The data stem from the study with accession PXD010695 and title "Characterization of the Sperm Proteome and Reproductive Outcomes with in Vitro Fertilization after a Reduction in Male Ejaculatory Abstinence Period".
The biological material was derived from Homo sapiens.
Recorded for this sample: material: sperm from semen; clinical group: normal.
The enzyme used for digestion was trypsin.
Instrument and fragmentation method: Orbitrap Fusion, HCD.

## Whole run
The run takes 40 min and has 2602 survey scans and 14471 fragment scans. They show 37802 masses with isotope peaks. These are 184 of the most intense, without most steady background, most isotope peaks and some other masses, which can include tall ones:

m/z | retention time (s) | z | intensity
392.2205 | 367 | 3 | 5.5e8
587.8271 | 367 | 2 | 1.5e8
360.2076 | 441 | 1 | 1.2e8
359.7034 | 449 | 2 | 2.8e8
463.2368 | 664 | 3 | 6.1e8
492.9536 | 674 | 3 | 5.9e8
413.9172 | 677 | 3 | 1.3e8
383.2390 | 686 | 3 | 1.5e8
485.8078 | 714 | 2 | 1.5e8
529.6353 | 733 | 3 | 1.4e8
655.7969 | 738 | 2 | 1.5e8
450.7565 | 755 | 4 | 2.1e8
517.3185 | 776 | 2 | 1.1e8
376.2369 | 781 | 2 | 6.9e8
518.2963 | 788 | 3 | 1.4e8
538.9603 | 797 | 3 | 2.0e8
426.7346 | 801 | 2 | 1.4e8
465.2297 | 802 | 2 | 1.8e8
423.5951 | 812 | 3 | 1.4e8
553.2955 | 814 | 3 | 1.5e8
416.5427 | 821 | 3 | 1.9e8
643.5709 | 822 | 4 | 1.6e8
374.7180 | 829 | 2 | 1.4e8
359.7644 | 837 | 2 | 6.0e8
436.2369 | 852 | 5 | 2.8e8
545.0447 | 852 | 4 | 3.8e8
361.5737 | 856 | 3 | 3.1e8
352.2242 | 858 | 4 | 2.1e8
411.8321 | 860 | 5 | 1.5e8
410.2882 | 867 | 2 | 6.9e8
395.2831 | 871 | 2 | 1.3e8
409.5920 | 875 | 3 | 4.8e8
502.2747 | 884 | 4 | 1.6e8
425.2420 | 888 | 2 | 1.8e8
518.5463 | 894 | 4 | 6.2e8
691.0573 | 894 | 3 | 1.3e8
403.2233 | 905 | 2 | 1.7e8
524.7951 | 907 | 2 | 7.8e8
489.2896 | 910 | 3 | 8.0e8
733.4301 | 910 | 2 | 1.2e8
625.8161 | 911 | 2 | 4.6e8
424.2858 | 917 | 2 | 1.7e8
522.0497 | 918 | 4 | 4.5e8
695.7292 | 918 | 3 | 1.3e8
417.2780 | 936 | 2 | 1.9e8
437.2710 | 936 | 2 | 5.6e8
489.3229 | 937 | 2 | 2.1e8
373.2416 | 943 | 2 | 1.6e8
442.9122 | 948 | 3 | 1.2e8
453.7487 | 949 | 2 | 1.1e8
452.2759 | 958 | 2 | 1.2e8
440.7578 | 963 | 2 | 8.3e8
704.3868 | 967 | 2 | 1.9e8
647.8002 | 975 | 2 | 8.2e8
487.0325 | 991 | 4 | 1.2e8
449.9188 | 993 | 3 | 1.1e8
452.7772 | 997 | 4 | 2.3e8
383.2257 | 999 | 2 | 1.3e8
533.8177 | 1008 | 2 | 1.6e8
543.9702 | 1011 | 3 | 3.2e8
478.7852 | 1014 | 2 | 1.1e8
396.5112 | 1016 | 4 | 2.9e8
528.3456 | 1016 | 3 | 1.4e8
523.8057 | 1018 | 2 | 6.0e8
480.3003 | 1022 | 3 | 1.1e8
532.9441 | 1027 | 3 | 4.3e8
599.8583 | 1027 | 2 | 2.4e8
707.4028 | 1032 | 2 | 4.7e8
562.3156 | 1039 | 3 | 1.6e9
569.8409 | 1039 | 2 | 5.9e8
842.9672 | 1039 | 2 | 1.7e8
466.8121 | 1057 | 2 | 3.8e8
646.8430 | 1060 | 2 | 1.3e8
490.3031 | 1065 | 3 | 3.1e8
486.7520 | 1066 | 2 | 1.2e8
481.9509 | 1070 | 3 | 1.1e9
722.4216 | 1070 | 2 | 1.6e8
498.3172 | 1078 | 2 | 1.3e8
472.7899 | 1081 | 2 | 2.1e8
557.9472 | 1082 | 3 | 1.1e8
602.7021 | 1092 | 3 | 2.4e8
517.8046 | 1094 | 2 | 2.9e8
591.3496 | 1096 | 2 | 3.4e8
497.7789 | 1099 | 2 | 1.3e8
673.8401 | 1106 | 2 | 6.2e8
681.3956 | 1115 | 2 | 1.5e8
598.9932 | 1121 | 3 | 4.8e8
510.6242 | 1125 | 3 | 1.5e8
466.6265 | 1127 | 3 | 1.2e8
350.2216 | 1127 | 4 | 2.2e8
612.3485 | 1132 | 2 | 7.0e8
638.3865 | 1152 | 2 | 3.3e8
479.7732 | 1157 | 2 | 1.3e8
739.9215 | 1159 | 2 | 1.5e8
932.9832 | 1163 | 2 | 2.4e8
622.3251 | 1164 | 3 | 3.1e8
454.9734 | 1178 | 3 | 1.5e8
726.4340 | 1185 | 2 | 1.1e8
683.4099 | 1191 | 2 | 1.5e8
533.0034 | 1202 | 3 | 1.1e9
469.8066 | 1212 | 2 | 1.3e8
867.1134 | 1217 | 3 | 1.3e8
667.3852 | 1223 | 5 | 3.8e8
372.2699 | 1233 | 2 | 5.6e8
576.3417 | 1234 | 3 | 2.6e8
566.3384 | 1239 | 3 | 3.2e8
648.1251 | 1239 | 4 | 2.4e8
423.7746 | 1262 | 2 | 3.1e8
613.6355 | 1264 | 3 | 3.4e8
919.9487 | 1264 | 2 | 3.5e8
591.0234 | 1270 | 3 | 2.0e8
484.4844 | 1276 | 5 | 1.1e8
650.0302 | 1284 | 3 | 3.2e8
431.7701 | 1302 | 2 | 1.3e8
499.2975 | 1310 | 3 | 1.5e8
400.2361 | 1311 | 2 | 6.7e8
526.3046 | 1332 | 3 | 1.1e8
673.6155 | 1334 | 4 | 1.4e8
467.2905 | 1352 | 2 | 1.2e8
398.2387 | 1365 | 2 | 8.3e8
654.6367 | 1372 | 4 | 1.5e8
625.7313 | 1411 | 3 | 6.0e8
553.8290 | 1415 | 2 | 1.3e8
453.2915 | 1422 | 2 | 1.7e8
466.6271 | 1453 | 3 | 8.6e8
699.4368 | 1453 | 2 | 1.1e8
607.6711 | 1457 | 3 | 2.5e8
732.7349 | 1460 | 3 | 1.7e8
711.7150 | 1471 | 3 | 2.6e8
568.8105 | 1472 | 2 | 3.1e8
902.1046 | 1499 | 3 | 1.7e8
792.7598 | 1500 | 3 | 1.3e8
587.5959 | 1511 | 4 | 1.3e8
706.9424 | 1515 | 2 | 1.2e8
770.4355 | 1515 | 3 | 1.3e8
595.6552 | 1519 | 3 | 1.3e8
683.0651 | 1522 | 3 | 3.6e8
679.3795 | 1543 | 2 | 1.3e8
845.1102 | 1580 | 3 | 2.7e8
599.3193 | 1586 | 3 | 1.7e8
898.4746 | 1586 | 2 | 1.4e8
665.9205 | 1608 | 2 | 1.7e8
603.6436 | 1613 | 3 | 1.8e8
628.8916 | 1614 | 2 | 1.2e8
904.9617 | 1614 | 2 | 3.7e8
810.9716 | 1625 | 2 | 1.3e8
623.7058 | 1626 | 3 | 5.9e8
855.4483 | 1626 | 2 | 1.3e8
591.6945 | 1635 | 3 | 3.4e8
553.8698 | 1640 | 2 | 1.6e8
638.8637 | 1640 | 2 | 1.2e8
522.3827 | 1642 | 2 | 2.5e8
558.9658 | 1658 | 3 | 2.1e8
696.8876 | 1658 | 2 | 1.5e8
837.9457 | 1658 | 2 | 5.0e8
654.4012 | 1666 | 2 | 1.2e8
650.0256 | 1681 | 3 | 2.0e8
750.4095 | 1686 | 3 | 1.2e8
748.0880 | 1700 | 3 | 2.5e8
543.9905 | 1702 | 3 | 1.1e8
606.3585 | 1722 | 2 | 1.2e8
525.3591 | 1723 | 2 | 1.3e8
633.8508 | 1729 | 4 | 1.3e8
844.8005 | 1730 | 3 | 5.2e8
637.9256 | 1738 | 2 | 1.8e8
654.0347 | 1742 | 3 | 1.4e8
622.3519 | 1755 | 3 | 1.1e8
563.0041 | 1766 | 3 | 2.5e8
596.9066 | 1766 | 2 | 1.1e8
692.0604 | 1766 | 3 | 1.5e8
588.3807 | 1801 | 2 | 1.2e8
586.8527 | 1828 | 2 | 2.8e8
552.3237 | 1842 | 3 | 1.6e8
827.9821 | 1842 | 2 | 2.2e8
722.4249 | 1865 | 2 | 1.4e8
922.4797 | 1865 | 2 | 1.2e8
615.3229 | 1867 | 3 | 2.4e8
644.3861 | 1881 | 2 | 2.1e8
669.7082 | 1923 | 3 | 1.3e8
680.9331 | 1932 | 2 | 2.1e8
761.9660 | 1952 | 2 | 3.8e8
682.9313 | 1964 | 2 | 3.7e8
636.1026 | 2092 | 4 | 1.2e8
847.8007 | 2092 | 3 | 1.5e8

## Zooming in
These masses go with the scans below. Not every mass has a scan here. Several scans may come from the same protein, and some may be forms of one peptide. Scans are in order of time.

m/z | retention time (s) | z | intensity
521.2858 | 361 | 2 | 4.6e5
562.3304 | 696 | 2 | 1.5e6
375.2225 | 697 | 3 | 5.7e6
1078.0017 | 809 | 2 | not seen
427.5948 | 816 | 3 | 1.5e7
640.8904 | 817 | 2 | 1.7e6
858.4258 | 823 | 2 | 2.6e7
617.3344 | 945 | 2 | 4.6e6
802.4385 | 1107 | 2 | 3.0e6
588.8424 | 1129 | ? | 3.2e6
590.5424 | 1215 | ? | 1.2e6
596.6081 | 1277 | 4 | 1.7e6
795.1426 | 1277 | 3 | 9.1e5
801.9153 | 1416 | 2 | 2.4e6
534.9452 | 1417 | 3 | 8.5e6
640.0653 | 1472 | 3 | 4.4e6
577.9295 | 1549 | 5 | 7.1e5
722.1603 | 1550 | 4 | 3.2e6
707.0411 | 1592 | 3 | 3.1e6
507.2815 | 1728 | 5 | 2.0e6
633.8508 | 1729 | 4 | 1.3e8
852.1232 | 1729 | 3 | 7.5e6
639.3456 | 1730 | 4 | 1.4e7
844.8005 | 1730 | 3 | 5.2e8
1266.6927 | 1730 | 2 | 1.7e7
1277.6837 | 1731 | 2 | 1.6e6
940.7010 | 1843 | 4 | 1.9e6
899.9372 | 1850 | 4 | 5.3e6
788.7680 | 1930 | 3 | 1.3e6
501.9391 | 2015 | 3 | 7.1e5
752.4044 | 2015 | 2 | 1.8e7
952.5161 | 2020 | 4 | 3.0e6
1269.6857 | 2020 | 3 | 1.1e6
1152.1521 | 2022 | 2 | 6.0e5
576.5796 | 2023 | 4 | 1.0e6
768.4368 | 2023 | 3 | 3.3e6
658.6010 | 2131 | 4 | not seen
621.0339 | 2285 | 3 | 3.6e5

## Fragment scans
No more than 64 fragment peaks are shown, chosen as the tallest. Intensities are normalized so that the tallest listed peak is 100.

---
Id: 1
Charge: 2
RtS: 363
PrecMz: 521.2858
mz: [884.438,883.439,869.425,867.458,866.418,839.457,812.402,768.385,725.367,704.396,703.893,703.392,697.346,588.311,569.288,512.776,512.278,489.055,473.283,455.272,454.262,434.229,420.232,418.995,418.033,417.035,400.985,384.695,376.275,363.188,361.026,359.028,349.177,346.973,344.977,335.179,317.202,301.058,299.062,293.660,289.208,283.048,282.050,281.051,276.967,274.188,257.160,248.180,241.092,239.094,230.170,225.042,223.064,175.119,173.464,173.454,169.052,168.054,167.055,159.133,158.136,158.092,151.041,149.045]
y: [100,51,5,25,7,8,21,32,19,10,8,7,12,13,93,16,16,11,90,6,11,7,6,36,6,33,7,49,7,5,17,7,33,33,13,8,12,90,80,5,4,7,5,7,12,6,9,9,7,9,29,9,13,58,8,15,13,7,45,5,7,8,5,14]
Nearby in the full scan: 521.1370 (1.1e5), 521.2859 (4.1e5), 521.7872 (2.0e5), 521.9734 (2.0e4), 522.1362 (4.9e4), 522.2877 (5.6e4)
Sequences that fit:
#1 (tmt)-SHDQAVR (very high, 99%)
Protein: Leukotriene A-4 hydrolase (LTA4H, P09960)
Labelled peaks:
569.288,b3
473.283,y4
175.119,y1
384.695,b5++
349.177,b4++
768.385,b5
230.170,tag ion
867.458,b6
725.367,y6
512.776,precursor-NH3++
512.278,precursor-H2O++
588.311,y5
697.346,b4
317.202,b1
454.262,b2
257.160,y2-NH3
158.092,y1-NH3
839.457,a6
434.229,b6++
455.272,y4-H2O
274.188,y2
363.188,y6++
289.208,a1

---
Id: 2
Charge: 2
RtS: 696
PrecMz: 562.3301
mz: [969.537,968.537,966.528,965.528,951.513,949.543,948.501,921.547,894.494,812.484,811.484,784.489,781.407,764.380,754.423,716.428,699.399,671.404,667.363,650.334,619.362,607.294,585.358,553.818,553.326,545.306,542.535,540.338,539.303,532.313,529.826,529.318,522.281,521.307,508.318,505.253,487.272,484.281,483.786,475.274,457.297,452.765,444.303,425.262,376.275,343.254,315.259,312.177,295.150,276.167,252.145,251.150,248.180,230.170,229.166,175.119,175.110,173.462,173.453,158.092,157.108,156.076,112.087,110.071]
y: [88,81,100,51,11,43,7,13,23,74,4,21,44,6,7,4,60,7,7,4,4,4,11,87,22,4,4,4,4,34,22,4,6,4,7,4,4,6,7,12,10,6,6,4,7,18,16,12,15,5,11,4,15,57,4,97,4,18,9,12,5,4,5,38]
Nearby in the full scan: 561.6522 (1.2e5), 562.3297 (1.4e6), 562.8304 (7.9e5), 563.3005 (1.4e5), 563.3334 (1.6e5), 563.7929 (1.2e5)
Sequences that fit:
#1 (tmt)-INQNLHR (very high, 99%)
Protein: Ubiquitin conjugation factor E4 A (UBE4A, Q14139)
Labelled peaks:
175.119,y1
553.818,precursor-NH3++
812.484,b5
699.399,b4
230.170,tag ion
781.407,y6
949.543,b6
110.071,imm. H
553.326,precursor-H2O++
784.489,a5
343.254,b1
315.259,a1
295.150,y2-NH3
921.547,a6
475.274,b6++
158.092,y1-NH3
312.177,y2
585.358,b3
457.297,b2
671.404,a4
667.363,y5
522.281,y4-NH3
764.380,y6-NH3
157.108,y1-H2O
112.087,imm. R-NH3
251.150,int. LH
425.262,y3
650.334,y5-NH3
539.303,y4

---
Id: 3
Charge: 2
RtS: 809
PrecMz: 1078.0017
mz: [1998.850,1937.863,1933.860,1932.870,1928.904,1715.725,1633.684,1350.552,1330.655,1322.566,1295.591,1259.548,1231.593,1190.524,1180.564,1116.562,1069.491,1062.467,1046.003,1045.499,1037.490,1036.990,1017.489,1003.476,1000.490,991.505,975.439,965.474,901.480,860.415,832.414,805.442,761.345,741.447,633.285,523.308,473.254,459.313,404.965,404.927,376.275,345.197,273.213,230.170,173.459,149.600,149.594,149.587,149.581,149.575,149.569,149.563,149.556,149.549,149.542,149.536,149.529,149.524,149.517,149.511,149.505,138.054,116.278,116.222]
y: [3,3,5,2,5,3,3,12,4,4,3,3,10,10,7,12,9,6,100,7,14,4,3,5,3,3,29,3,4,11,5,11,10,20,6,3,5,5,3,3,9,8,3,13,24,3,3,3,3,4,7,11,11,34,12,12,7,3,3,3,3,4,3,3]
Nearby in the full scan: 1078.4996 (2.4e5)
Sequences that fit:
#1 (tmt)-DQC(cam)QVDSQC(cam)PGQM(ox)K(tmt) (very high, 99%)
Protein: WAP four-disulfide core domain protein 2 (WFDC2, Q14508)
Labelled peaks:
1046.003,precursor-CH4SO++
975.439,b6
741.447,y5-CH4SO
230.170,tag ion
1350.552,b9
1116.562,y8-CH4SO
860.415,b5
805.442,y5
1231.593,y9-CH4SO
761.345,b4
1190.524,b8
1069.491,precursor-NH3++
376.275,y1
345.197,b1
1180.564,y8
1062.467,b7
633.285,b3
459.313,y2-CH4SO
832.414,a5
473.254,b2
1330.655,y10-CH4SO
1322.566,a9
901.480,y6-CH4SO
1295.591,y9
523.308,y2
965.474,y6
1715.725,b13-CH4SO

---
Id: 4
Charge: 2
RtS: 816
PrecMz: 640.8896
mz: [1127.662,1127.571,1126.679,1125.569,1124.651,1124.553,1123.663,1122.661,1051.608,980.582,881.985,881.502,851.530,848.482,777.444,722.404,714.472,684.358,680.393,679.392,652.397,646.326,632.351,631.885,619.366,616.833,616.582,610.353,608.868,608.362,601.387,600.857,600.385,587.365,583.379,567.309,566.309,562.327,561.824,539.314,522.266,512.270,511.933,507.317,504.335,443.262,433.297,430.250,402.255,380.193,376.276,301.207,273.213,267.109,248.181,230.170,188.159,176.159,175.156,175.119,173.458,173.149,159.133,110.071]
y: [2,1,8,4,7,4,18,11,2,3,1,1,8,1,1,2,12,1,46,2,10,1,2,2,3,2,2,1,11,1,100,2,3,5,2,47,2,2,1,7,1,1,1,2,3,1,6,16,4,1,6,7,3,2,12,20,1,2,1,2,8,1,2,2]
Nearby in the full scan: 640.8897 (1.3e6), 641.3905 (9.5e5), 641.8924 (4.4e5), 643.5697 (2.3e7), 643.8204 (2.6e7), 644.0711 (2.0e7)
Sequences that fit:
#1 (tmt)-AEHIPAGK(tmt) (very high, 99%)
Protein: PDZ and LIM domain protein 5 (PDLIM5, Q96HC4)
Labelled peaks:
601.387,y4
567.309,b3
680.393,b4
230.170,tag ion
430.250,b2
714.472,y5
652.397,a4
851.530,y6
301.207,b1
539.314,a3
376.276,y1
433.297,y2
402.255,a2
273.213,a1
504.335,y3
267.109,int. EH
631.885,precursor-H2O++
110.071,imm. H
583.379,y4-H2O
777.444,b5
380.193,int. EHI
848.482,b6

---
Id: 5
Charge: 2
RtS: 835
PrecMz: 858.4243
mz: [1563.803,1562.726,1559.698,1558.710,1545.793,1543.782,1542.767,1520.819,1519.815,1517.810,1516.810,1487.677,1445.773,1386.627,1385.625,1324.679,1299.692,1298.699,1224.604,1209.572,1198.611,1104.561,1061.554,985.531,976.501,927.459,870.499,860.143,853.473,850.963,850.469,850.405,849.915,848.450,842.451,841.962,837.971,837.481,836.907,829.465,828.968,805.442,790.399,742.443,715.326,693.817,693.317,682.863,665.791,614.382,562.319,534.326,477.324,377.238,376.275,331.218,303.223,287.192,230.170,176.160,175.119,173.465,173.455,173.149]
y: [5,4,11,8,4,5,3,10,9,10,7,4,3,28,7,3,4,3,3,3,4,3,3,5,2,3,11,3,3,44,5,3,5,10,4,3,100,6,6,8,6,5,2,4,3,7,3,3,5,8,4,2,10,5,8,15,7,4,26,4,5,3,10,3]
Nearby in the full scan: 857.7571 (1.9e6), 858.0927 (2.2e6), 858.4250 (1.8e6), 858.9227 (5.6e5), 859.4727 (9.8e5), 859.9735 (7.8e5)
Sequences that fit:
#1 (tmt)-TPMC(cam)AHC(cam)NQVIR (low, 60%)
Protein: PDZ and LIM domain protein 5 (PDLIM5, Q96HC4), if the peptide is right
Labelled peaks:
230.170,tag ion
331.218,b1
1385.625,y11
303.223,a1
849.915,precursor-NH3++
175.119,y1
693.317,y11++

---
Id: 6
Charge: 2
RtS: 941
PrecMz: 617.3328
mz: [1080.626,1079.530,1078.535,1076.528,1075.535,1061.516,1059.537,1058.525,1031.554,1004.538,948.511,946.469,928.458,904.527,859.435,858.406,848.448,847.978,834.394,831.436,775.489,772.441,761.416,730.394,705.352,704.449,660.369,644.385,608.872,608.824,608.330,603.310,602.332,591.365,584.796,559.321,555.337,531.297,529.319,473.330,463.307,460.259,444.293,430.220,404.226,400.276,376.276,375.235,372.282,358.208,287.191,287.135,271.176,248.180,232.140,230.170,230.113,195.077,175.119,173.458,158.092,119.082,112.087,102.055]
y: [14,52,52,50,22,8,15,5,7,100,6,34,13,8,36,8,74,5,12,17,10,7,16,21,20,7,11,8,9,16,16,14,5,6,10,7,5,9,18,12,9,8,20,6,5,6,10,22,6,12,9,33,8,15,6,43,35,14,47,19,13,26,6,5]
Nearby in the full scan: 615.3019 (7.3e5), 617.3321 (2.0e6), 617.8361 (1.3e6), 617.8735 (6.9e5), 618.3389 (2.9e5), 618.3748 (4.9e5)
Sequences that fit:
#1 (tmt)-GLESNESLR (very high, 99%)
Protein: Leucine-rich repeat-containing protein 74A (LRRC74A, Q0VAA2)
Labelled peaks:
175.119,y1
230.170,tag ion
859.435,b6
946.469,b7
375.235,y3
730.394,b5
705.352,y6
529.319,b3
831.436,a6
608.330,precursor-H2O++
608.824,precursor-NH3++
158.092,y1-NH3
928.458,b7-H2O
834.394,y7
358.208,y3-NH3
287.191,b1
271.176,y2-NH3
400.276,b2
112.087,imm. R-NH3
372.282,a2
102.055,imm. E

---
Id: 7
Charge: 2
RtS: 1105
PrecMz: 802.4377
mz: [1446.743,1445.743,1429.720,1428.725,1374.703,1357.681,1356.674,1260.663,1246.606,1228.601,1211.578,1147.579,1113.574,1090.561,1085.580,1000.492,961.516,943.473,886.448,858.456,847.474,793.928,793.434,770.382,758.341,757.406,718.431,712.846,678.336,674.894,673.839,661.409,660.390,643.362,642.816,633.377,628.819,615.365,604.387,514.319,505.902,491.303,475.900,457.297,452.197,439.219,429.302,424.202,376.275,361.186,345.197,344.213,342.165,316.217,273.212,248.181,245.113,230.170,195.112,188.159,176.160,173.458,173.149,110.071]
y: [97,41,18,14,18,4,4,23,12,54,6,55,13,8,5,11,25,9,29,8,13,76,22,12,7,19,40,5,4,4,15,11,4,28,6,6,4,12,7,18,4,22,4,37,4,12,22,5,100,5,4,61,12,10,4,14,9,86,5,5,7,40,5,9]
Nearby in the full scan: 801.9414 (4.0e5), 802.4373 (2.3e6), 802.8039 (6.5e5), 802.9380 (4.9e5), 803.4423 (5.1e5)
Sequences that fit:
#1 (tmt)-NIGENEGGIDK(tmt) (very high, 99%)
Protein: 1,4-alpha-glucan-branching enzyme (GBE1, Q04446)
Labelled peaks:
376.275,y1
230.170,tag ion
793.928,precursor-NH3++
344.213,b1
1147.579,y9
1228.601,b10
718.431,y5
457.297,b2
886.448,b6
643.362,b4
961.516,y7
1260.663,y10
491.303,y2
429.302,a2
793.434,precursor-H2O++
757.406,b5
514.319,b3
1113.574,b9
847.474,y6
615.365,a4
1000.492,b8
661.409,y4
316.217,a1
943.473,b7
1090.561,y8
858.456,a6
604.387,y3
1211.578,b10-NH3
1085.580,a9

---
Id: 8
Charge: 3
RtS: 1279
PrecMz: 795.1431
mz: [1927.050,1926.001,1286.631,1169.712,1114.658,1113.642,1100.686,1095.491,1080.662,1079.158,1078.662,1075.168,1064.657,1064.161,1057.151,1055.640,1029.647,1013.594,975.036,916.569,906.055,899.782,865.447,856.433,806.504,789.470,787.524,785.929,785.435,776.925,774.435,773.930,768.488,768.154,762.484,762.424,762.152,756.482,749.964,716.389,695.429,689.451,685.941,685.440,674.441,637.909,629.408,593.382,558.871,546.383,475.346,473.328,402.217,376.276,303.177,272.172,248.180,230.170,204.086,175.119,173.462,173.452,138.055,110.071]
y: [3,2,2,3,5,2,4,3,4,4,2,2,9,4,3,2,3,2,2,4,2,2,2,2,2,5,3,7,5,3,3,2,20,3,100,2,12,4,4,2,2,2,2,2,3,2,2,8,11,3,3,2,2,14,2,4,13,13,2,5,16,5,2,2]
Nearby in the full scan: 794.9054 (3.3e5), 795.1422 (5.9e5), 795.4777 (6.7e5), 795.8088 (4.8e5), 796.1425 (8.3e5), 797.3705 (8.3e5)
Sequences that fit:
#1 (tmt)-K(tmt)GK(tmt)DS(ph)AIELQAVK(tmt) (very high, 99%)
Protein: Cylicin-2 (CYLC2, Q14093)
Labelled peaks:
762.484,precursor-H3PO4+++
376.276,y1
230.170,tag ion
558.871,b4++
593.382,b5-H3PO4++
789.470,precursor-NH3+++
749.964,b8-H3PO4++
1100.686,y8
916.569,y6
1169.712,y9-H3PO4
546.383,y3
674.441,y4
787.524,y5
475.346,y2
1029.647,y7
685.941,b7-H3PO4++ isotope
906.055,b11-H3PO4++
806.504,b9-H3PO4++
685.440,b7-H3PO4++

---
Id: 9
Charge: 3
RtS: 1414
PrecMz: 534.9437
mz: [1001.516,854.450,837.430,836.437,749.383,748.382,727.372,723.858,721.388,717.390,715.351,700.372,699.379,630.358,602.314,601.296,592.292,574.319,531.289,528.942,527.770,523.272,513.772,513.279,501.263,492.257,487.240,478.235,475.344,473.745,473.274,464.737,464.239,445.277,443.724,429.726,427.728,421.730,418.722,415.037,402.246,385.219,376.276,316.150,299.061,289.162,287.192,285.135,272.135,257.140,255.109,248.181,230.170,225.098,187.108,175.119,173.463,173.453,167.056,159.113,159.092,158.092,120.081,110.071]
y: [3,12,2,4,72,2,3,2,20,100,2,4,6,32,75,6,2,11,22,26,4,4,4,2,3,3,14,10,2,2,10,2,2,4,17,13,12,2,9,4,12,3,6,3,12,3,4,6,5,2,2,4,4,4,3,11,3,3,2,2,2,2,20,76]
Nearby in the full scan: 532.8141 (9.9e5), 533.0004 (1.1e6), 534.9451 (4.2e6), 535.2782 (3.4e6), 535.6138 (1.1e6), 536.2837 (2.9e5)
Sequences that fit:
#1 (tmt)-GWEFHSVELNR (very high, 99%)
Protein: Endosome/lysosome-associated apoptosis and autophagy regulator 1 (ELAPOR1, Q6UXG2)
Labelled peaks:
717.390,y6
110.071,imm. H
602.314,b3
749.383,b4
630.358,y5
528.942,precursor-H2O+++
531.289,y4
721.388,a4
120.081,imm. F
443.724,b5++
487.240,b6++
854.450,y7
402.246,y3
427.728,y7++
574.319,a3
175.119,y1
478.235,b6-H2O++
473.274,b2
418.722,y7-H2O++
601.296,b8++
699.379,y6-H2O
285.135,int. FH
272.135,y2-NH3
445.277,a2
230.170,tag ion
527.770,b7-H2O++
287.192,b1
225.098,int. HS
836.437,y7-H2O
501.263,y8++
1001.516,y8
492.257,y8-H2O++
385.219,y3-NH3
316.150,int. SVE
289.162,y2
187.108,int. SV
257.140,y4-H2O++
159.092,imm. W
513.279,y4-H2O
159.113,int. SV-CO
158.092,y1-NH3
592.292,b8-H2O++

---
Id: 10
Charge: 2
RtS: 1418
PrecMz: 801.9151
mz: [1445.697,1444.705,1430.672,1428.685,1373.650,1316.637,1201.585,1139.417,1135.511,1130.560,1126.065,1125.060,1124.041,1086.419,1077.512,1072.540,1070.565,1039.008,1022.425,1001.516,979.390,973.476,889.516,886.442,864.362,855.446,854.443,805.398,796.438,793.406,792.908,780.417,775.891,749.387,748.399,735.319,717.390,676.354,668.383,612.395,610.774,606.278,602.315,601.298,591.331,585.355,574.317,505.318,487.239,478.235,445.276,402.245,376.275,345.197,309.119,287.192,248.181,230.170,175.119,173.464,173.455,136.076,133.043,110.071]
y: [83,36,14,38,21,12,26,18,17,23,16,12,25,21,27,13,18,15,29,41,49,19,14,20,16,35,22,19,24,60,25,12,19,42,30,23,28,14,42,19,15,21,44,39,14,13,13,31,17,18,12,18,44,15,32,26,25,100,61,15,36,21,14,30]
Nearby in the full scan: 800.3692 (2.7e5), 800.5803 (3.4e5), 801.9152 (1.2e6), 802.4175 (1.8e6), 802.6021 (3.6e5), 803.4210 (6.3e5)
The same neutral mass as scan 9, at another charge and at about the same time. The peaks in common include scan 9's b4, b6++, b8++, y1, y3, y6, y7 and y8.
Sequences that fit:
#1 (tmt)-GWEFHSVELNR (very high, 99%)
Protein: Endosome/lysosome-associated apoptosis and autophagy regulator 1 (ELAPOR1, Q6UXG2)
Labelled peaks:
230.170,tag ion
175.119,y1
793.406,precursor-NH3++
602.315,b3
749.387,b4
1001.516,y8
601.298,b8++
110.071,imm. H
717.390,y6
1201.585,b8
287.192,b1
792.908,precursor-H2O++
1130.560,y9
854.443,y7
886.442,b5
973.476,b6
478.235,b6-H2O++
402.245,y3
487.239,b6++
1072.540,b7
574.317,a3
1316.637,y10
445.276,a2

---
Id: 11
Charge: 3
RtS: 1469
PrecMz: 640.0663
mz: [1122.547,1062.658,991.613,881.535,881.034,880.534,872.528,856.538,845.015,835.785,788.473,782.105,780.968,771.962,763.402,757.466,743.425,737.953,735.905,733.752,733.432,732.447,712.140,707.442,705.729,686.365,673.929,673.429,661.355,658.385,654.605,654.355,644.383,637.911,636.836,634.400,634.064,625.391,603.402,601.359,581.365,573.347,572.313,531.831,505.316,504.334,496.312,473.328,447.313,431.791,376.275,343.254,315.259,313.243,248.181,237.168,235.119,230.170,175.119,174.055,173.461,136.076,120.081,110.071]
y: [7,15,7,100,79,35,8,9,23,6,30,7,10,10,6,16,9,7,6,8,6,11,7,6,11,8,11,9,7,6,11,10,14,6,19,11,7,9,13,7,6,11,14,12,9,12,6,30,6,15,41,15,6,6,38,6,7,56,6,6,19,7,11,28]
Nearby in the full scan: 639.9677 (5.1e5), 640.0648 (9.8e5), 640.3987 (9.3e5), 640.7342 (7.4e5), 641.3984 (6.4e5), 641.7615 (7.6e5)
Sequences that fit:
#1 (tmt)-LTEALVAEK(tmt)EK(tmt) (very high, 99%)
Protein: Cilia- and flagella- associated protein 210 (CFAP210, Q0VFZ6)
Labelled peaks:
230.170,tag ion
376.275,y1
788.473,y10++
757.466,b5
343.254,b1
431.791,y3++
1062.658,y5
644.383,b4
531.831,y5++
634.400,precursor-NH3+++
573.347,b3
673.929,y8++ isotope
771.962,b10++
505.316,y2
856.538,b6
673.429,y8++
737.953,y9++
634.064,precursor-H2O+++
991.613,y4
496.312,y4++
315.259,a1
637.911,y7++
581.365,y6++
707.442,b9++

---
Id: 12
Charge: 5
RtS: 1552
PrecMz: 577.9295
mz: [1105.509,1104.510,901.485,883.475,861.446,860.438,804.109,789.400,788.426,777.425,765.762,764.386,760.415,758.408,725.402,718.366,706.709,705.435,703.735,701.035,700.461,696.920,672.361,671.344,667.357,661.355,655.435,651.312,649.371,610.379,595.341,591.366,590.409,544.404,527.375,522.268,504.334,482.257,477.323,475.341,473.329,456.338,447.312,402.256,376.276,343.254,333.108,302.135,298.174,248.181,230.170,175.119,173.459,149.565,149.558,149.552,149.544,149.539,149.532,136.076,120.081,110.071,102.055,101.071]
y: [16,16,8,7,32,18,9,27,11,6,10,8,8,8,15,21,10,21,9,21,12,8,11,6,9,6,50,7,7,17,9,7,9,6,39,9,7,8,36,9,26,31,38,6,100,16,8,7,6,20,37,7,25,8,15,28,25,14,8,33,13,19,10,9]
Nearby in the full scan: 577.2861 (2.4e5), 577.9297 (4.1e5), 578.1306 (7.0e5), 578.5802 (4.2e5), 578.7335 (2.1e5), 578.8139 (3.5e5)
Sequences that fit:
#1 (tmt)-ILAQITGTEHLK(tmt)ESEADNTK(tmt) (high, 90%)
Protein: PDZ and LIM domain protein 5 (PDLIM5, Q96HC4)
Labelled peaks:
376.276,y1
655.435,b4
527.375,b3
230.170,tag ion
477.323,y2
456.338,b2
110.071,imm. H
343.254,b1
102.055,imm. E
765.762,b17+++
706.709,y15+++
101.071,imm. Q
703.735,b15+++
591.366,y3
777.425,y5

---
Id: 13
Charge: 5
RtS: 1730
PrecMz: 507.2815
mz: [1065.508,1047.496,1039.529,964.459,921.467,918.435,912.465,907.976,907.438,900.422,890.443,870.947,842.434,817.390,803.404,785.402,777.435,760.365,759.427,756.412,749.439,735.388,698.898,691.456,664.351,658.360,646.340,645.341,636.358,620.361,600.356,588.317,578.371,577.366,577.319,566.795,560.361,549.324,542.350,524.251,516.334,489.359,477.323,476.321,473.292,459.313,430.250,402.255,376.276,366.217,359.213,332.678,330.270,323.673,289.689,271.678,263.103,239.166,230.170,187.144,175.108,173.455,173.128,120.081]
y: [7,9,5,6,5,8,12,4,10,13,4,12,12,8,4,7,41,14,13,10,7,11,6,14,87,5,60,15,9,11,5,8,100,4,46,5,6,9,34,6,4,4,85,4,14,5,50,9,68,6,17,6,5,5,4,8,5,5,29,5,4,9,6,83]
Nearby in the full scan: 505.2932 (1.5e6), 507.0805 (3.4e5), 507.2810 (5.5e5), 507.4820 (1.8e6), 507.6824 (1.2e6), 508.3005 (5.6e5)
Sequences that fit:
#1 (tmt)-EAFSLFDK(tmt)DGDGTITTK(tmt) (very high, 99%)
Protein: Calmodulin-1 (CALM1, P0DP23)
Labelled peaks:
578.371,y3
664.351,b4
477.323,y2
120.081,imm. F
376.276,y1
646.340,b4-H2O
430.250,b2
577.319,b3
777.435,b5
230.170,tag ion
359.213,b1
645.341,int. DK(tmt)DG
691.456,y4
473.292,int. DK(tmt)
759.427,b5-H2O
842.434,b11++
912.465,b13-H2O++
870.947,b12++
620.361,int. FDK(tmt)
735.388,int. FDK(tmt)D
756.412,b9++
636.358,a4
402.255,a2
549.324,a3
588.317,int. DK(tmt)D
749.439,a5
560.361,y3-H2O
698.898,b8++
459.313,y2-H2O
239.166,y2++
921.467,b13++
263.103,int. FD
1039.529,b7
289.689,y3++

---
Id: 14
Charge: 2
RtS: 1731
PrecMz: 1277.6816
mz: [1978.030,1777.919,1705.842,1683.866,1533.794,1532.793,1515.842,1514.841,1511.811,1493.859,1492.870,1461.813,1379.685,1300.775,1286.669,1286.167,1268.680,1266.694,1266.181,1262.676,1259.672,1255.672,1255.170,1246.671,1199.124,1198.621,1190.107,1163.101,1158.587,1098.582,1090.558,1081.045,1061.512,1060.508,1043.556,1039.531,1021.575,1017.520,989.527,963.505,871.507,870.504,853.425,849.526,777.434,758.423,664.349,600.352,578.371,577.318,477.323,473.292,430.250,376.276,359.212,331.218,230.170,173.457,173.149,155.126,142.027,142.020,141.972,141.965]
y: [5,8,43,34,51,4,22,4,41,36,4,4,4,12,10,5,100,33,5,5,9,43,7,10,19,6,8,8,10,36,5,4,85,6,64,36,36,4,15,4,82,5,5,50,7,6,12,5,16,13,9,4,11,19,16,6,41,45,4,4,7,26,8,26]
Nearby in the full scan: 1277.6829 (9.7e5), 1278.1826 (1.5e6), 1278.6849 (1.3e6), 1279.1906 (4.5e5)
Against scan 13, the neutral mass is about 21.98 Da heavier. The peaks in common include that scan's b2, b3, b4, b5, b7, y1, y2 and y3. Moved by the same mass, divided by the ion's charge: scan 13's b11++ to 853.425.
Sequences that fit:
#1 (tmt)-EAFSLFDK(tmt)DGDGTITTK(tmt) + a sodium ion in place of a proton (+21.982 Da) (site open) (high, 90%)
Protein: Calmodulin-1 (CALM1, P0DP23)
Labelled peaks:
1268.680,precursor-H2O++
1043.556,y8
849.526,y6
1705.842,b11
230.170,tag ion
1511.811,b9
1098.582,y16++
1039.531,b7
1515.842,y10
376.276,y1
359.212,b1
578.371,y3
989.527,y14++
577.318,b3
664.349,b4
430.250,b2
1158.587,y9
477.323,y2
1777.919,y12
777.434,b5
758.423,y10++
331.218,a1
853.425,b11++
1081.045,b16-H2O++
473.292,int. DK(tmt)

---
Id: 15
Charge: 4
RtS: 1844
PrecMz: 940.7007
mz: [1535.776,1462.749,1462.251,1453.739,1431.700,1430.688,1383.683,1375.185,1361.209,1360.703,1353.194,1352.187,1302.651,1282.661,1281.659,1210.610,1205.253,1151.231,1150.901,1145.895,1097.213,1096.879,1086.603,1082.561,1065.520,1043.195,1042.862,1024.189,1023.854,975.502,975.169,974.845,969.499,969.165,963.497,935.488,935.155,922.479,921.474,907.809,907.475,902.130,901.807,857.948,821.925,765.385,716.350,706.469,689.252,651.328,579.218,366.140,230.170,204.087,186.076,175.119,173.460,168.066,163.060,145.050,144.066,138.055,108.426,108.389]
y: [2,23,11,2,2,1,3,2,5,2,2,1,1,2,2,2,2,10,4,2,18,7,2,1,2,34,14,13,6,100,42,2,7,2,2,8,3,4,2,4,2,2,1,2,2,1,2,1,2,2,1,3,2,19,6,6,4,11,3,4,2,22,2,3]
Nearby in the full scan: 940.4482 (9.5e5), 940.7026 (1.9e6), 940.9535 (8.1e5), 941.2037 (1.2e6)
Sequences that fit:
#1 (tmt)-TN(HexNAc2Hex3Fuc1)STFVQALVEHVK(tmt)EEC(cam)DR at M+1 (high, 90%)
Protein: Prosaposin (PSAP, P07602)
Labelled peaks:
975.502,Y1+++ isotope
975.169,Y1+++
1043.195,Y2+++ isotope
1462.749,Y1++ isotope
138.055,ox HexNAc fragment
204.087,ox HexNAc
1097.213,Y3+++ isotope
1042.862,Y2+++
1024.189,Y1+Fuc+++ isotope
168.066,ox HexNAc-2H2O
1462.251,Y1++
1151.231,Y4+++ isotope
1096.879,Y3+++
186.076,ox HexNAc-H2O
175.119,y1
1023.854,Y1+Fuc+++
1361.209,Y0++ isotope
907.809,Y0+++ isotope
1150.901,Y4+++
366.140,ox HexHexNAc
651.328,y8++
230.170,tag ion
1360.703,Y0++
907.475,Y0+++
1065.520,y6
821.925,y11++
921.474,y13++
144.066,ox HexNAc fragment
1431.700,y9 isotope
579.218,y4
1430.688,y9
765.385,y10++

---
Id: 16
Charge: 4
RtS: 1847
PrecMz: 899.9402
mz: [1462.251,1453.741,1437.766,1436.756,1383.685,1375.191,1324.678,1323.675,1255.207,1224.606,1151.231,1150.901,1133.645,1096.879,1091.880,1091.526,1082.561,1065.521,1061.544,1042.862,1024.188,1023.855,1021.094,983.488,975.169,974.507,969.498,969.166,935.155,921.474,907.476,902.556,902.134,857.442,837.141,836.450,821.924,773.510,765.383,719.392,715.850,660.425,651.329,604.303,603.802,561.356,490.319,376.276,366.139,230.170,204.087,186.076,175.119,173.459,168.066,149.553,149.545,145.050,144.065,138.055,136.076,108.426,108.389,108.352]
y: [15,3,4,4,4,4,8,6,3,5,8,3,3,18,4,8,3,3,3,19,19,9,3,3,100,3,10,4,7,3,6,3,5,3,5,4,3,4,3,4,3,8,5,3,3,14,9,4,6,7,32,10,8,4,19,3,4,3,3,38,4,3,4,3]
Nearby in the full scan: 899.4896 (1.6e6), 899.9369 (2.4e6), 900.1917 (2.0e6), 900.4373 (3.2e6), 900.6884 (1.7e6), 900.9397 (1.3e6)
Sequences that fit:
#1 (tmt)-TN(HexNAc2Hex2Fuc1)STFVQALVEHVK(tmt)EEC(cam)DR (high, 90%)
Protein: Prosaposin (PSAP, P07602)
Labelled peaks:
975.169,Y1+++
138.055,ox HexNAc fragment
204.087,ox HexNAc
1024.188,Y1+Fuc+++ isotope
1042.862,Y2+++
168.066,ox HexNAc-2H2O
1096.879,Y3+++
1462.251,Y1++
186.076,ox HexNAc-H2O
1023.855,Y1+Fuc+++
175.119,y1
1151.231,Y4+++ isotope
230.170,tag ion
366.139,ox HexHexNAc
907.476,Y0+++
651.329,y8++
1061.544,b8-NH3
857.442,y12++
144.065,ox HexNAc fragment
1150.901,Y4+++
715.850,y9++
921.474,y13++
1065.521,y6
765.383,y10++
821.924,y11++

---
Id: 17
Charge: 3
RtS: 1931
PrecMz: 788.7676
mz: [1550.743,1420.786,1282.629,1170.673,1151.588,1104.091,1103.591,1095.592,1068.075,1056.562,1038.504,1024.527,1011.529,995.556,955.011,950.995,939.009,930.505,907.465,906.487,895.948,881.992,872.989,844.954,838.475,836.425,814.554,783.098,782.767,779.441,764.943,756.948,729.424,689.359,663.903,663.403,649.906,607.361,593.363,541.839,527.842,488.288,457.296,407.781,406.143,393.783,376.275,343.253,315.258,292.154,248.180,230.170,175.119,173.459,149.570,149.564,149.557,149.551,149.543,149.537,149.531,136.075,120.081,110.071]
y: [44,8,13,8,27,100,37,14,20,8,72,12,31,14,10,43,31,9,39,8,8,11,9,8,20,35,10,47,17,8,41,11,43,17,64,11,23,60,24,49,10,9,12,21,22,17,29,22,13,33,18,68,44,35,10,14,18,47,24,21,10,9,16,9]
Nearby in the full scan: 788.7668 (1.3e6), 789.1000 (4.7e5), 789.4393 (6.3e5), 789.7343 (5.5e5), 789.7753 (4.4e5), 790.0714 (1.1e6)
Sequences that fit:
#1 (tmt)-INK(tmt)PGNMIMAFSNLAER (very high, 99%)
Protein: Ubiquitin conjugation factor E4 A (UBE4A, Q14139)
Labelled peaks:
1038.504,y9
230.170,tag ion
663.903,b8++
607.361,b7++
541.839,b6++
783.098,precursor-NH3+++
1550.743,y14
175.119,y1
729.424,b9++
764.943,b10++
907.465,y8
836.425,y7
1011.529,y16++
939.009,b13++
1151.588,y10
343.253,b1
407.781,b3++
838.475,b11++
689.359,y6
782.767,precursor-H2O+++
120.081,imm. F
1095.592,b16++
995.556,b14++
315.258,a1
1282.629,y11
457.296,b2
881.992,b12++
814.554,b3
872.989,b12-H2O++
930.505,b13-NH3++
488.288,y4

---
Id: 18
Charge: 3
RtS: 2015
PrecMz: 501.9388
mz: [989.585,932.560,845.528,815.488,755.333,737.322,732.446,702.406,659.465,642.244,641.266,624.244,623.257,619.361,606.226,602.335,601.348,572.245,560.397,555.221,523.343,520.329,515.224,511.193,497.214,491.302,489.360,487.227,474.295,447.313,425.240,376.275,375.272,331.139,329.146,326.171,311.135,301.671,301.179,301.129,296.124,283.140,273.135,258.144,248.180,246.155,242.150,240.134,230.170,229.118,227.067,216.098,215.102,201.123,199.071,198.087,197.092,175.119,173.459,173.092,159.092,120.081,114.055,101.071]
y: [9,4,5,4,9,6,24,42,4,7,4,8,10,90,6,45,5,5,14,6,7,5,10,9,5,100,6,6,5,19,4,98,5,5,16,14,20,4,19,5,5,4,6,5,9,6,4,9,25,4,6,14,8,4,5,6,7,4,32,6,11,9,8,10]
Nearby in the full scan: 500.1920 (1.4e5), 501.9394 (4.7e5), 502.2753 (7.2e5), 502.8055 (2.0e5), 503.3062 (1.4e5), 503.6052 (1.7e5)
Sequences that fit:
#1 (ac)-ATNWGSLLQDK(tmt) (very high, 99%)
Protein: Glutathione synthetase (GSS, P48637)
Labelled peaks:
491.302,y2
376.275,y1
619.361,y3
602.335,y3-NH3
230.170,tag ion
732.446,y4
311.135,b3-H2O
301.179,y3-H2O++
329.146,b3
216.098,int. TN
159.092,imm. W
515.224,b4
101.071,imm. Q
755.333,b7-NH3
240.134,int. GSL-H2O
989.585,y7
215.102,b2
114.055,b1
197.092,b2-H2O
273.135,int. NW-CO
198.087,int. TN-H2O
246.155,y2++
487.227,a4
555.221,b5-NH3
572.245,b5
301.129,int. NW
331.139,int. WGS
258.144,int. GSL
497.214,b4-H2O
601.348,y3-H2O
845.528,y5
641.266,b6-H2O
932.560,y6
242.150,int. LQ
301.671,y3-NH3++
201.123,int. SL

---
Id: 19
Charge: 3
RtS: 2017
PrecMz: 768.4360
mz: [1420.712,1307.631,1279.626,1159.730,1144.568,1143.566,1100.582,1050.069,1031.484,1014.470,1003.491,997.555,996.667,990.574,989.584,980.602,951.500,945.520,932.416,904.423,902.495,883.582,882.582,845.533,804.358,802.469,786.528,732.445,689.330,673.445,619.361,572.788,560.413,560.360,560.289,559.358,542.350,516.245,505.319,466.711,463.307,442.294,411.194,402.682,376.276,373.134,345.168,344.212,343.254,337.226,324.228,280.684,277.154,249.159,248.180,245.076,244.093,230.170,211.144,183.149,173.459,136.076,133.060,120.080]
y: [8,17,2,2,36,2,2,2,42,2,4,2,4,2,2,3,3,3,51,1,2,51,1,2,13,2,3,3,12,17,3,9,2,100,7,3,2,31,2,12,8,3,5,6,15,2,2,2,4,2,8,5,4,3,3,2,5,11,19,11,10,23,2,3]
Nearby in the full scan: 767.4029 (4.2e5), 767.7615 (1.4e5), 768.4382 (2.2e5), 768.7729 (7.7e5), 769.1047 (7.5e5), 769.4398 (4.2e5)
Sequences that fit:
#1 (tmt)-NSEEDQVLYLPLLPSK(tmt) (very high, 99%)
Protein: Cilia- and flagella- associated protein 210 (CFAP210, Q0VFZ6)
Labelled peaks:
560.360,y3
883.582,y6
932.416,b6
1031.484,b7
1144.568,b8
136.076,imm. Y
211.144,int. LP
1307.631,b9
673.445,y4
376.276,y1
804.358,b5
689.330,b4
183.149,int. LP-CO
230.170,tag ion
324.228,int. LPL
1420.712,b10
463.307,y2
560.289,b3
280.684,y3++
244.093,int. DQ
1003.491,a7
277.154,int. LY
996.667,y7
249.159,int. LY-CO
442.294,y6++
786.528,y5
337.226,y4++
1159.730,y8
245.076,int. ED
344.212,b1
373.134,int. EDQ
542.350,y3-H2O
904.423,a6

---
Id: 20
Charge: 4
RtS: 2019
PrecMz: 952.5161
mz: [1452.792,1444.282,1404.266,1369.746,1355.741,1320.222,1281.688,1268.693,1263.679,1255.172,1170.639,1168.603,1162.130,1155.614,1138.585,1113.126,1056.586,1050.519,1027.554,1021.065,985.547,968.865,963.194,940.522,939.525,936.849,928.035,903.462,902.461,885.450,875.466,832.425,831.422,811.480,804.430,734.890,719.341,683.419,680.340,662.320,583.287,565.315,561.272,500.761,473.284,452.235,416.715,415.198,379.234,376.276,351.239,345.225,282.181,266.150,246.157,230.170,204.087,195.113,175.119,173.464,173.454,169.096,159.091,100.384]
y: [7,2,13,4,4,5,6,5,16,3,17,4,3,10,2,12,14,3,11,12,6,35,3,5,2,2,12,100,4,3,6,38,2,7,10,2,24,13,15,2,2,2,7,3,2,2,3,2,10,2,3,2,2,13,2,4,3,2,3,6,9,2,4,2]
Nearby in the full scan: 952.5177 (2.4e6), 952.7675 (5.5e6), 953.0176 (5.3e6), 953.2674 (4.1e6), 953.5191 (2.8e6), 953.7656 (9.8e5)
Sequences that fit:
#1 (tmt)-ESDTGLAPPALWDLAADK(tmt)QTLQSEQPLQVAR (very high, 99%)
Protein: 26S proteasome regulatory subunit 7 (PSMC2, P35998)
Labelled peaks:
903.462,b7
832.425,b6
968.865,y24+++
719.341,b5
1170.639,y19++
1263.679,y20++
680.340,int. PPALWD
1056.586,y17++
1404.266,y23++
266.150,int. APP
683.419,y6
928.035,y14++
1113.126,y18++
1021.065,y16++
1027.554,y9
379.234,int. LAPP
1155.614,y10
804.430,a6
1452.792,y24++
561.272,b3
811.480,y7
875.466,a7
1281.688,b11
985.547,y15++
1320.222,y21++
940.522,y8
1268.693,y11
1369.746,y12
159.091,imm. W
1168.603,b10
1355.741,y22++
230.170,tag ion
175.119,y1
1255.172,y20-NH3++
885.450,b7-H2O
1162.130,y19-NH3++
415.198,int. LWD
565.315,int. PPALW
1138.585,y10-NH3
345.225,y3
195.113,int. PP
473.284,y4
583.287,int. PALWD
1444.282,y24-NH3++
246.157,y2
169.096,int. AP
662.320,b4
282.181,int. LAP

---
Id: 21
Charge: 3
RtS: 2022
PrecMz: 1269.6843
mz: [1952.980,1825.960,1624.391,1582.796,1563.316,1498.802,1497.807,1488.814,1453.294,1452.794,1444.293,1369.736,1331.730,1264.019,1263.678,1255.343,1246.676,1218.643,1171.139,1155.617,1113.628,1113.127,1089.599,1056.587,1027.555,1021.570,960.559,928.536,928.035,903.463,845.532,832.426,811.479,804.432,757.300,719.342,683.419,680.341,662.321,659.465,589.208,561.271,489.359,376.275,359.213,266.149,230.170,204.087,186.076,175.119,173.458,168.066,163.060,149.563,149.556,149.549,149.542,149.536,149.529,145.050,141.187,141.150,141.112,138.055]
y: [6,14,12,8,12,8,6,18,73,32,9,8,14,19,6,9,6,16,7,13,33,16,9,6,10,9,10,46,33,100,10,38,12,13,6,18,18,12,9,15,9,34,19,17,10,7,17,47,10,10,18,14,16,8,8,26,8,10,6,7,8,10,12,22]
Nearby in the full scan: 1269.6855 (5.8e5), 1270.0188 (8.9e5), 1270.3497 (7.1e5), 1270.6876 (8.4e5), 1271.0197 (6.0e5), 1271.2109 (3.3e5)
Same neutral mass as scan 20, at another charge and at about the same time. The peaks in common include that scan's y9, y10, y12, y14++, y17++, y18++, y20++ and y24++.
Sequences that fit:
#1 (tmt)-ESDTGLAPPALWDLAADK(tmt)QTLQSEQPLQVAR (very high, 99%)
Protein: 26S proteasome regulatory subunit 7 (PSMC2, P35998)
Labelled peaks:
903.463,b7
1453.294,y24++ isotope
928.536,y14++ isotope
832.426,b6
561.271,b3
1113.628,y18++ isotope
928.035,y14++
1452.794,y24++
1264.019,precursor-NH3+++
719.342,b5
683.419,y6
230.170,tag ion
1113.127,y18++
1155.617,y10
804.432,a6
811.479,y7
680.341,int. PPALWD
1027.555,y9
359.213,b1
175.119,y1
662.321,b4
1444.293,y24-NH3++
1498.802,y13 isotope
1369.736,y12
1582.796,b13
266.149,int. APP
1056.587,y17++
1263.678,y20++
1952.980,b17
1497.807,y13

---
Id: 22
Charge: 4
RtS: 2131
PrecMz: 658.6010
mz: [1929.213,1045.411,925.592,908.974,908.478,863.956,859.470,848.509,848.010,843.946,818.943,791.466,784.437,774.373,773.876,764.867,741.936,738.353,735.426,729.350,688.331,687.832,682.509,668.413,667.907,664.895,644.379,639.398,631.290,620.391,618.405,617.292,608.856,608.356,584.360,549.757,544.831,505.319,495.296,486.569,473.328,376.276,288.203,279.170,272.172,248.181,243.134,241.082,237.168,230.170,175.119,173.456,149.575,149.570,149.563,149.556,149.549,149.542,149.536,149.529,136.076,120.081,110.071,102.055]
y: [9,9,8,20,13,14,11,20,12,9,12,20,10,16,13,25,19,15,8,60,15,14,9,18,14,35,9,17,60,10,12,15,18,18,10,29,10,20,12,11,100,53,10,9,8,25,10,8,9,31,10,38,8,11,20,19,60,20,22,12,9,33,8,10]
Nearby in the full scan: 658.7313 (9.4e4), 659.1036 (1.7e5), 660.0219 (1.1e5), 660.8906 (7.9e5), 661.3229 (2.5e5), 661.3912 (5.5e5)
Sequences that fit:
#1 (tmt)-DLHEEMNYITAIIEEQPK(tmt) (high, 90%)
Protein: Protein farnesyltransferase/geranylgeranyltransferase type-1 subunit alpha (FNTA, P49354)
Labelled peaks:
473.328,y2
729.350,b10-H2O++
631.290,b8++
376.276,y1
230.170,tag ion
549.757,b7++
764.867,b11-H2O++
774.373,b11++ isotope
738.353,b10++
688.331,b9++ isotope
687.832,b9++
773.876,b11++
859.470,y5
102.055,imm. E
584.360,y3-NH3
237.168,y2++
136.076,imm. Y
110.071,imm. H

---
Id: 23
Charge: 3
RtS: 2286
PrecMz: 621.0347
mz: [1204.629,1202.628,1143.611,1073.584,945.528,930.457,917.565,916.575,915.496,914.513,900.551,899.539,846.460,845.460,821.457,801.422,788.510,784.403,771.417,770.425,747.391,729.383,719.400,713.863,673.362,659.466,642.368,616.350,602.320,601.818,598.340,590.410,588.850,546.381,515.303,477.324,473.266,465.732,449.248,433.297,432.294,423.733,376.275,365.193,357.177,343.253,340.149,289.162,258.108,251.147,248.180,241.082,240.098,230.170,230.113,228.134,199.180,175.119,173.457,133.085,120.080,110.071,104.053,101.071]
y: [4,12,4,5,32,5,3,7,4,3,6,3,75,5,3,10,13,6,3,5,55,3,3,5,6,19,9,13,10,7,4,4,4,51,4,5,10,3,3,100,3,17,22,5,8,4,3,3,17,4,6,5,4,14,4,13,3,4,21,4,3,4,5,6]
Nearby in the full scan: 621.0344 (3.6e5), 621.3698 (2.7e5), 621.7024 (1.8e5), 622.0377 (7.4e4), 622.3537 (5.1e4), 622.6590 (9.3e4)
Sequences that fit:
#1 (tmt)-N(deam)GLTMVVQELLGK(tmt) (very high, 98%)
Protein: Serine/threonine-protein phosphatase 6 regulatory ankyrin repeat subunit A (ANKRD28, O15084)
Labelled peaks:
433.297,y2
846.460,b6
747.391,b5
546.381,y3
945.528,b7
376.275,y1
659.466,y4
258.108,int. QE
230.170,tag ion
616.350,b4
228.134,int. VQ
788.510,y5
1202.628,b9
357.177,int. VQE
916.575,y6
101.071,imm. Q
104.053,imm. M
1073.584,b8
515.303,b3
230.113,int. QE-CO
240.098,int. QE-H2O
598.340,b4-H2O
719.400,a5
899.539,y6-NH3
729.383,b5-H2O

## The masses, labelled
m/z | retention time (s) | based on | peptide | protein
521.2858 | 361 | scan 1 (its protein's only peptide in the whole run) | (tmt)-SHDQAVR | LTA4H (rests on one peptide)
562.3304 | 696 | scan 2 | (tmt)-INQNLHR | UBE4A
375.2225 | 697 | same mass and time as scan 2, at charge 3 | (tmt)-INQNLHR | UBE4A
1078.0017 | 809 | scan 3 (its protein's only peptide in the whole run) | (tmt)-DQC(cam)QVDSQC(cam)PGQM(ox)K(tmt) | WFDC2 (rests on one peptide)
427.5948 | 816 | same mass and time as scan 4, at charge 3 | (tmt)-AEHIPAGK(tmt) | PDLIM5
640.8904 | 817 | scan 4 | (tmt)-AEHIPAGK(tmt) | PDLIM5
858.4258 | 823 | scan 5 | (tmt)-TPMC(cam)AHC(cam)NQVIR (uncertain) | PDLIM5, if the peptide is right
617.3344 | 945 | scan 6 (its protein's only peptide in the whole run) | (tmt)-GLESNESLR | LRRC74A (rests on one peptide)
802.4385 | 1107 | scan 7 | (tmt)-NIGENEGGIDK(tmt) | GBE1
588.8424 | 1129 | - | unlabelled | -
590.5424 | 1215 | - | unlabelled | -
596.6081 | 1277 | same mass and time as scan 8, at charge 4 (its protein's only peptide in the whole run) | (tmt)-K(tmt)GK(tmt)DS(ph)AIELQAVK(tmt) | CYLC2 (rests on one peptide)
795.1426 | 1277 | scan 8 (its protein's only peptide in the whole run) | (tmt)-K(tmt)GK(tmt)DS(ph)AIELQAVK(tmt) | CYLC2 (rests on one peptide)
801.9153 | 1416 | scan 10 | (tmt)-GWEFHSVELNR | ELAPOR1
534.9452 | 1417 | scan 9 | (tmt)-GWEFHSVELNR | ELAPOR1
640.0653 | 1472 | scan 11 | (tmt)-LTEALVAEK(tmt)EK(tmt) | CFAP210
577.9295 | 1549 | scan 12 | (tmt)-ILAQITGTEHLK(tmt)ESEADNTK(tmt) | PDLIM5
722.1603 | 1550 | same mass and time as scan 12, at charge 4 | (tmt)-ILAQITGTEHLK(tmt)ESEADNTK(tmt) | PDLIM5
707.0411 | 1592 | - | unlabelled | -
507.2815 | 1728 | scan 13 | (tmt)-EAFSLFDK(tmt)DGDGTITTK(tmt) | CALM1
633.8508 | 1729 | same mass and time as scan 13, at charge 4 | (tmt)-EAFSLFDK(tmt)DGDGTITTK(tmt) | CALM1
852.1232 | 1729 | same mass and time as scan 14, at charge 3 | (tmt)-EAFSLFDK(tmt)DGDGTITTK(tmt) with a sodium ion in place of a proton (+21.982 Da); the site is not settled | CALM1
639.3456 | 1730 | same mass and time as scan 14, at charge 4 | (tmt)-EAFSLFDK(tmt)DGDGTITTK(tmt) plus a sodium ion in place of a proton (+21.982 Da), site not determined | CALM1
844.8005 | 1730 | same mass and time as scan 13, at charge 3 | (tmt)-EAFSLFDK(tmt)DGDGTITTK(tmt) | CALM1
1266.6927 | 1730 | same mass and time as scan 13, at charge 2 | (tmt)-EAFSLFDK(tmt)DGDGTITTK(tmt) | CALM1
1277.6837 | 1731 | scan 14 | (tmt)-EAFSLFDK(tmt)DGDGTITTK(tmt) plus a sodium ion in place of a proton (+21.982 Da), site not determined | CALM1
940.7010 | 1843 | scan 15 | (tmt)-TN(HexNAc2Hex3Fuc1)STFVQALVEHVK(tmt)EEC(cam)DR at M+1 | PSAP
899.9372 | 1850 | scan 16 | (tmt)-TN(HexNAc2Hex2Fuc1)STFVQALVEHVK(tmt)EEC(cam)DR | PSAP
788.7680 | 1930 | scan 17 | (tmt)-INK(tmt)PGNMIMAFSNLAER | UBE4A
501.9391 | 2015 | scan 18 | (ac)-ATNWGSLLQDK(tmt) | GSS
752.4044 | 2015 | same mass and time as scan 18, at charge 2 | (ac)-ATNWGSLLQDK(tmt) | GSS
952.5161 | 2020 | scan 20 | (tmt)-ESDTGLAPPALWDLAADK(tmt)QTLQSEQPLQVAR | PSMC2
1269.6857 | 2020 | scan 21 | (tmt)-ESDTGLAPPALWDLAADK(tmt)QTLQSEQPLQVAR | PSMC2
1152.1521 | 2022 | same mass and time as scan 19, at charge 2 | (tmt)-NSEEDQVLYLPLLPSK(tmt) | CFAP210
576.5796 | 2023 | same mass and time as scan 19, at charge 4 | (tmt)-NSEEDQVLYLPLLPSK(tmt) | CFAP210
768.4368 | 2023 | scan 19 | (tmt)-NSEEDQVLYLPLLPSK(tmt) | CFAP210
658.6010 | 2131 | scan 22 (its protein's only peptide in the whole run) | (tmt)-DLHEEMNYITAIIEEQPK(tmt) | FNTA (rests on one peptide)
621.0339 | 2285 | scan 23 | (tmt)-N(deam)GLTMVVQELLGK(tmt) | ANKRD28

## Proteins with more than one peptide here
- Scans 2 and 17: 2 peptides of Ubiquitin conjugation factor E4 A (UBE4A, Q14139). These scans cover residues 532-538 and 954-970 of its 1066 residues.
- Scans 4 and 12: 2 peptides of PDZ and LIM domain protein 5 (PDLIM5, Q96HC4). These scans cover residues 285-304 and 408-415 of its 596 residues. Scan 5 may belong here too.
- Scans 11 and 19: 2 peptides of Cilia- and flagella- associated protein 210 (CFAP210, Q0VFZ6). These scans cover residues 26-41 and 459-469 of its 552 residues.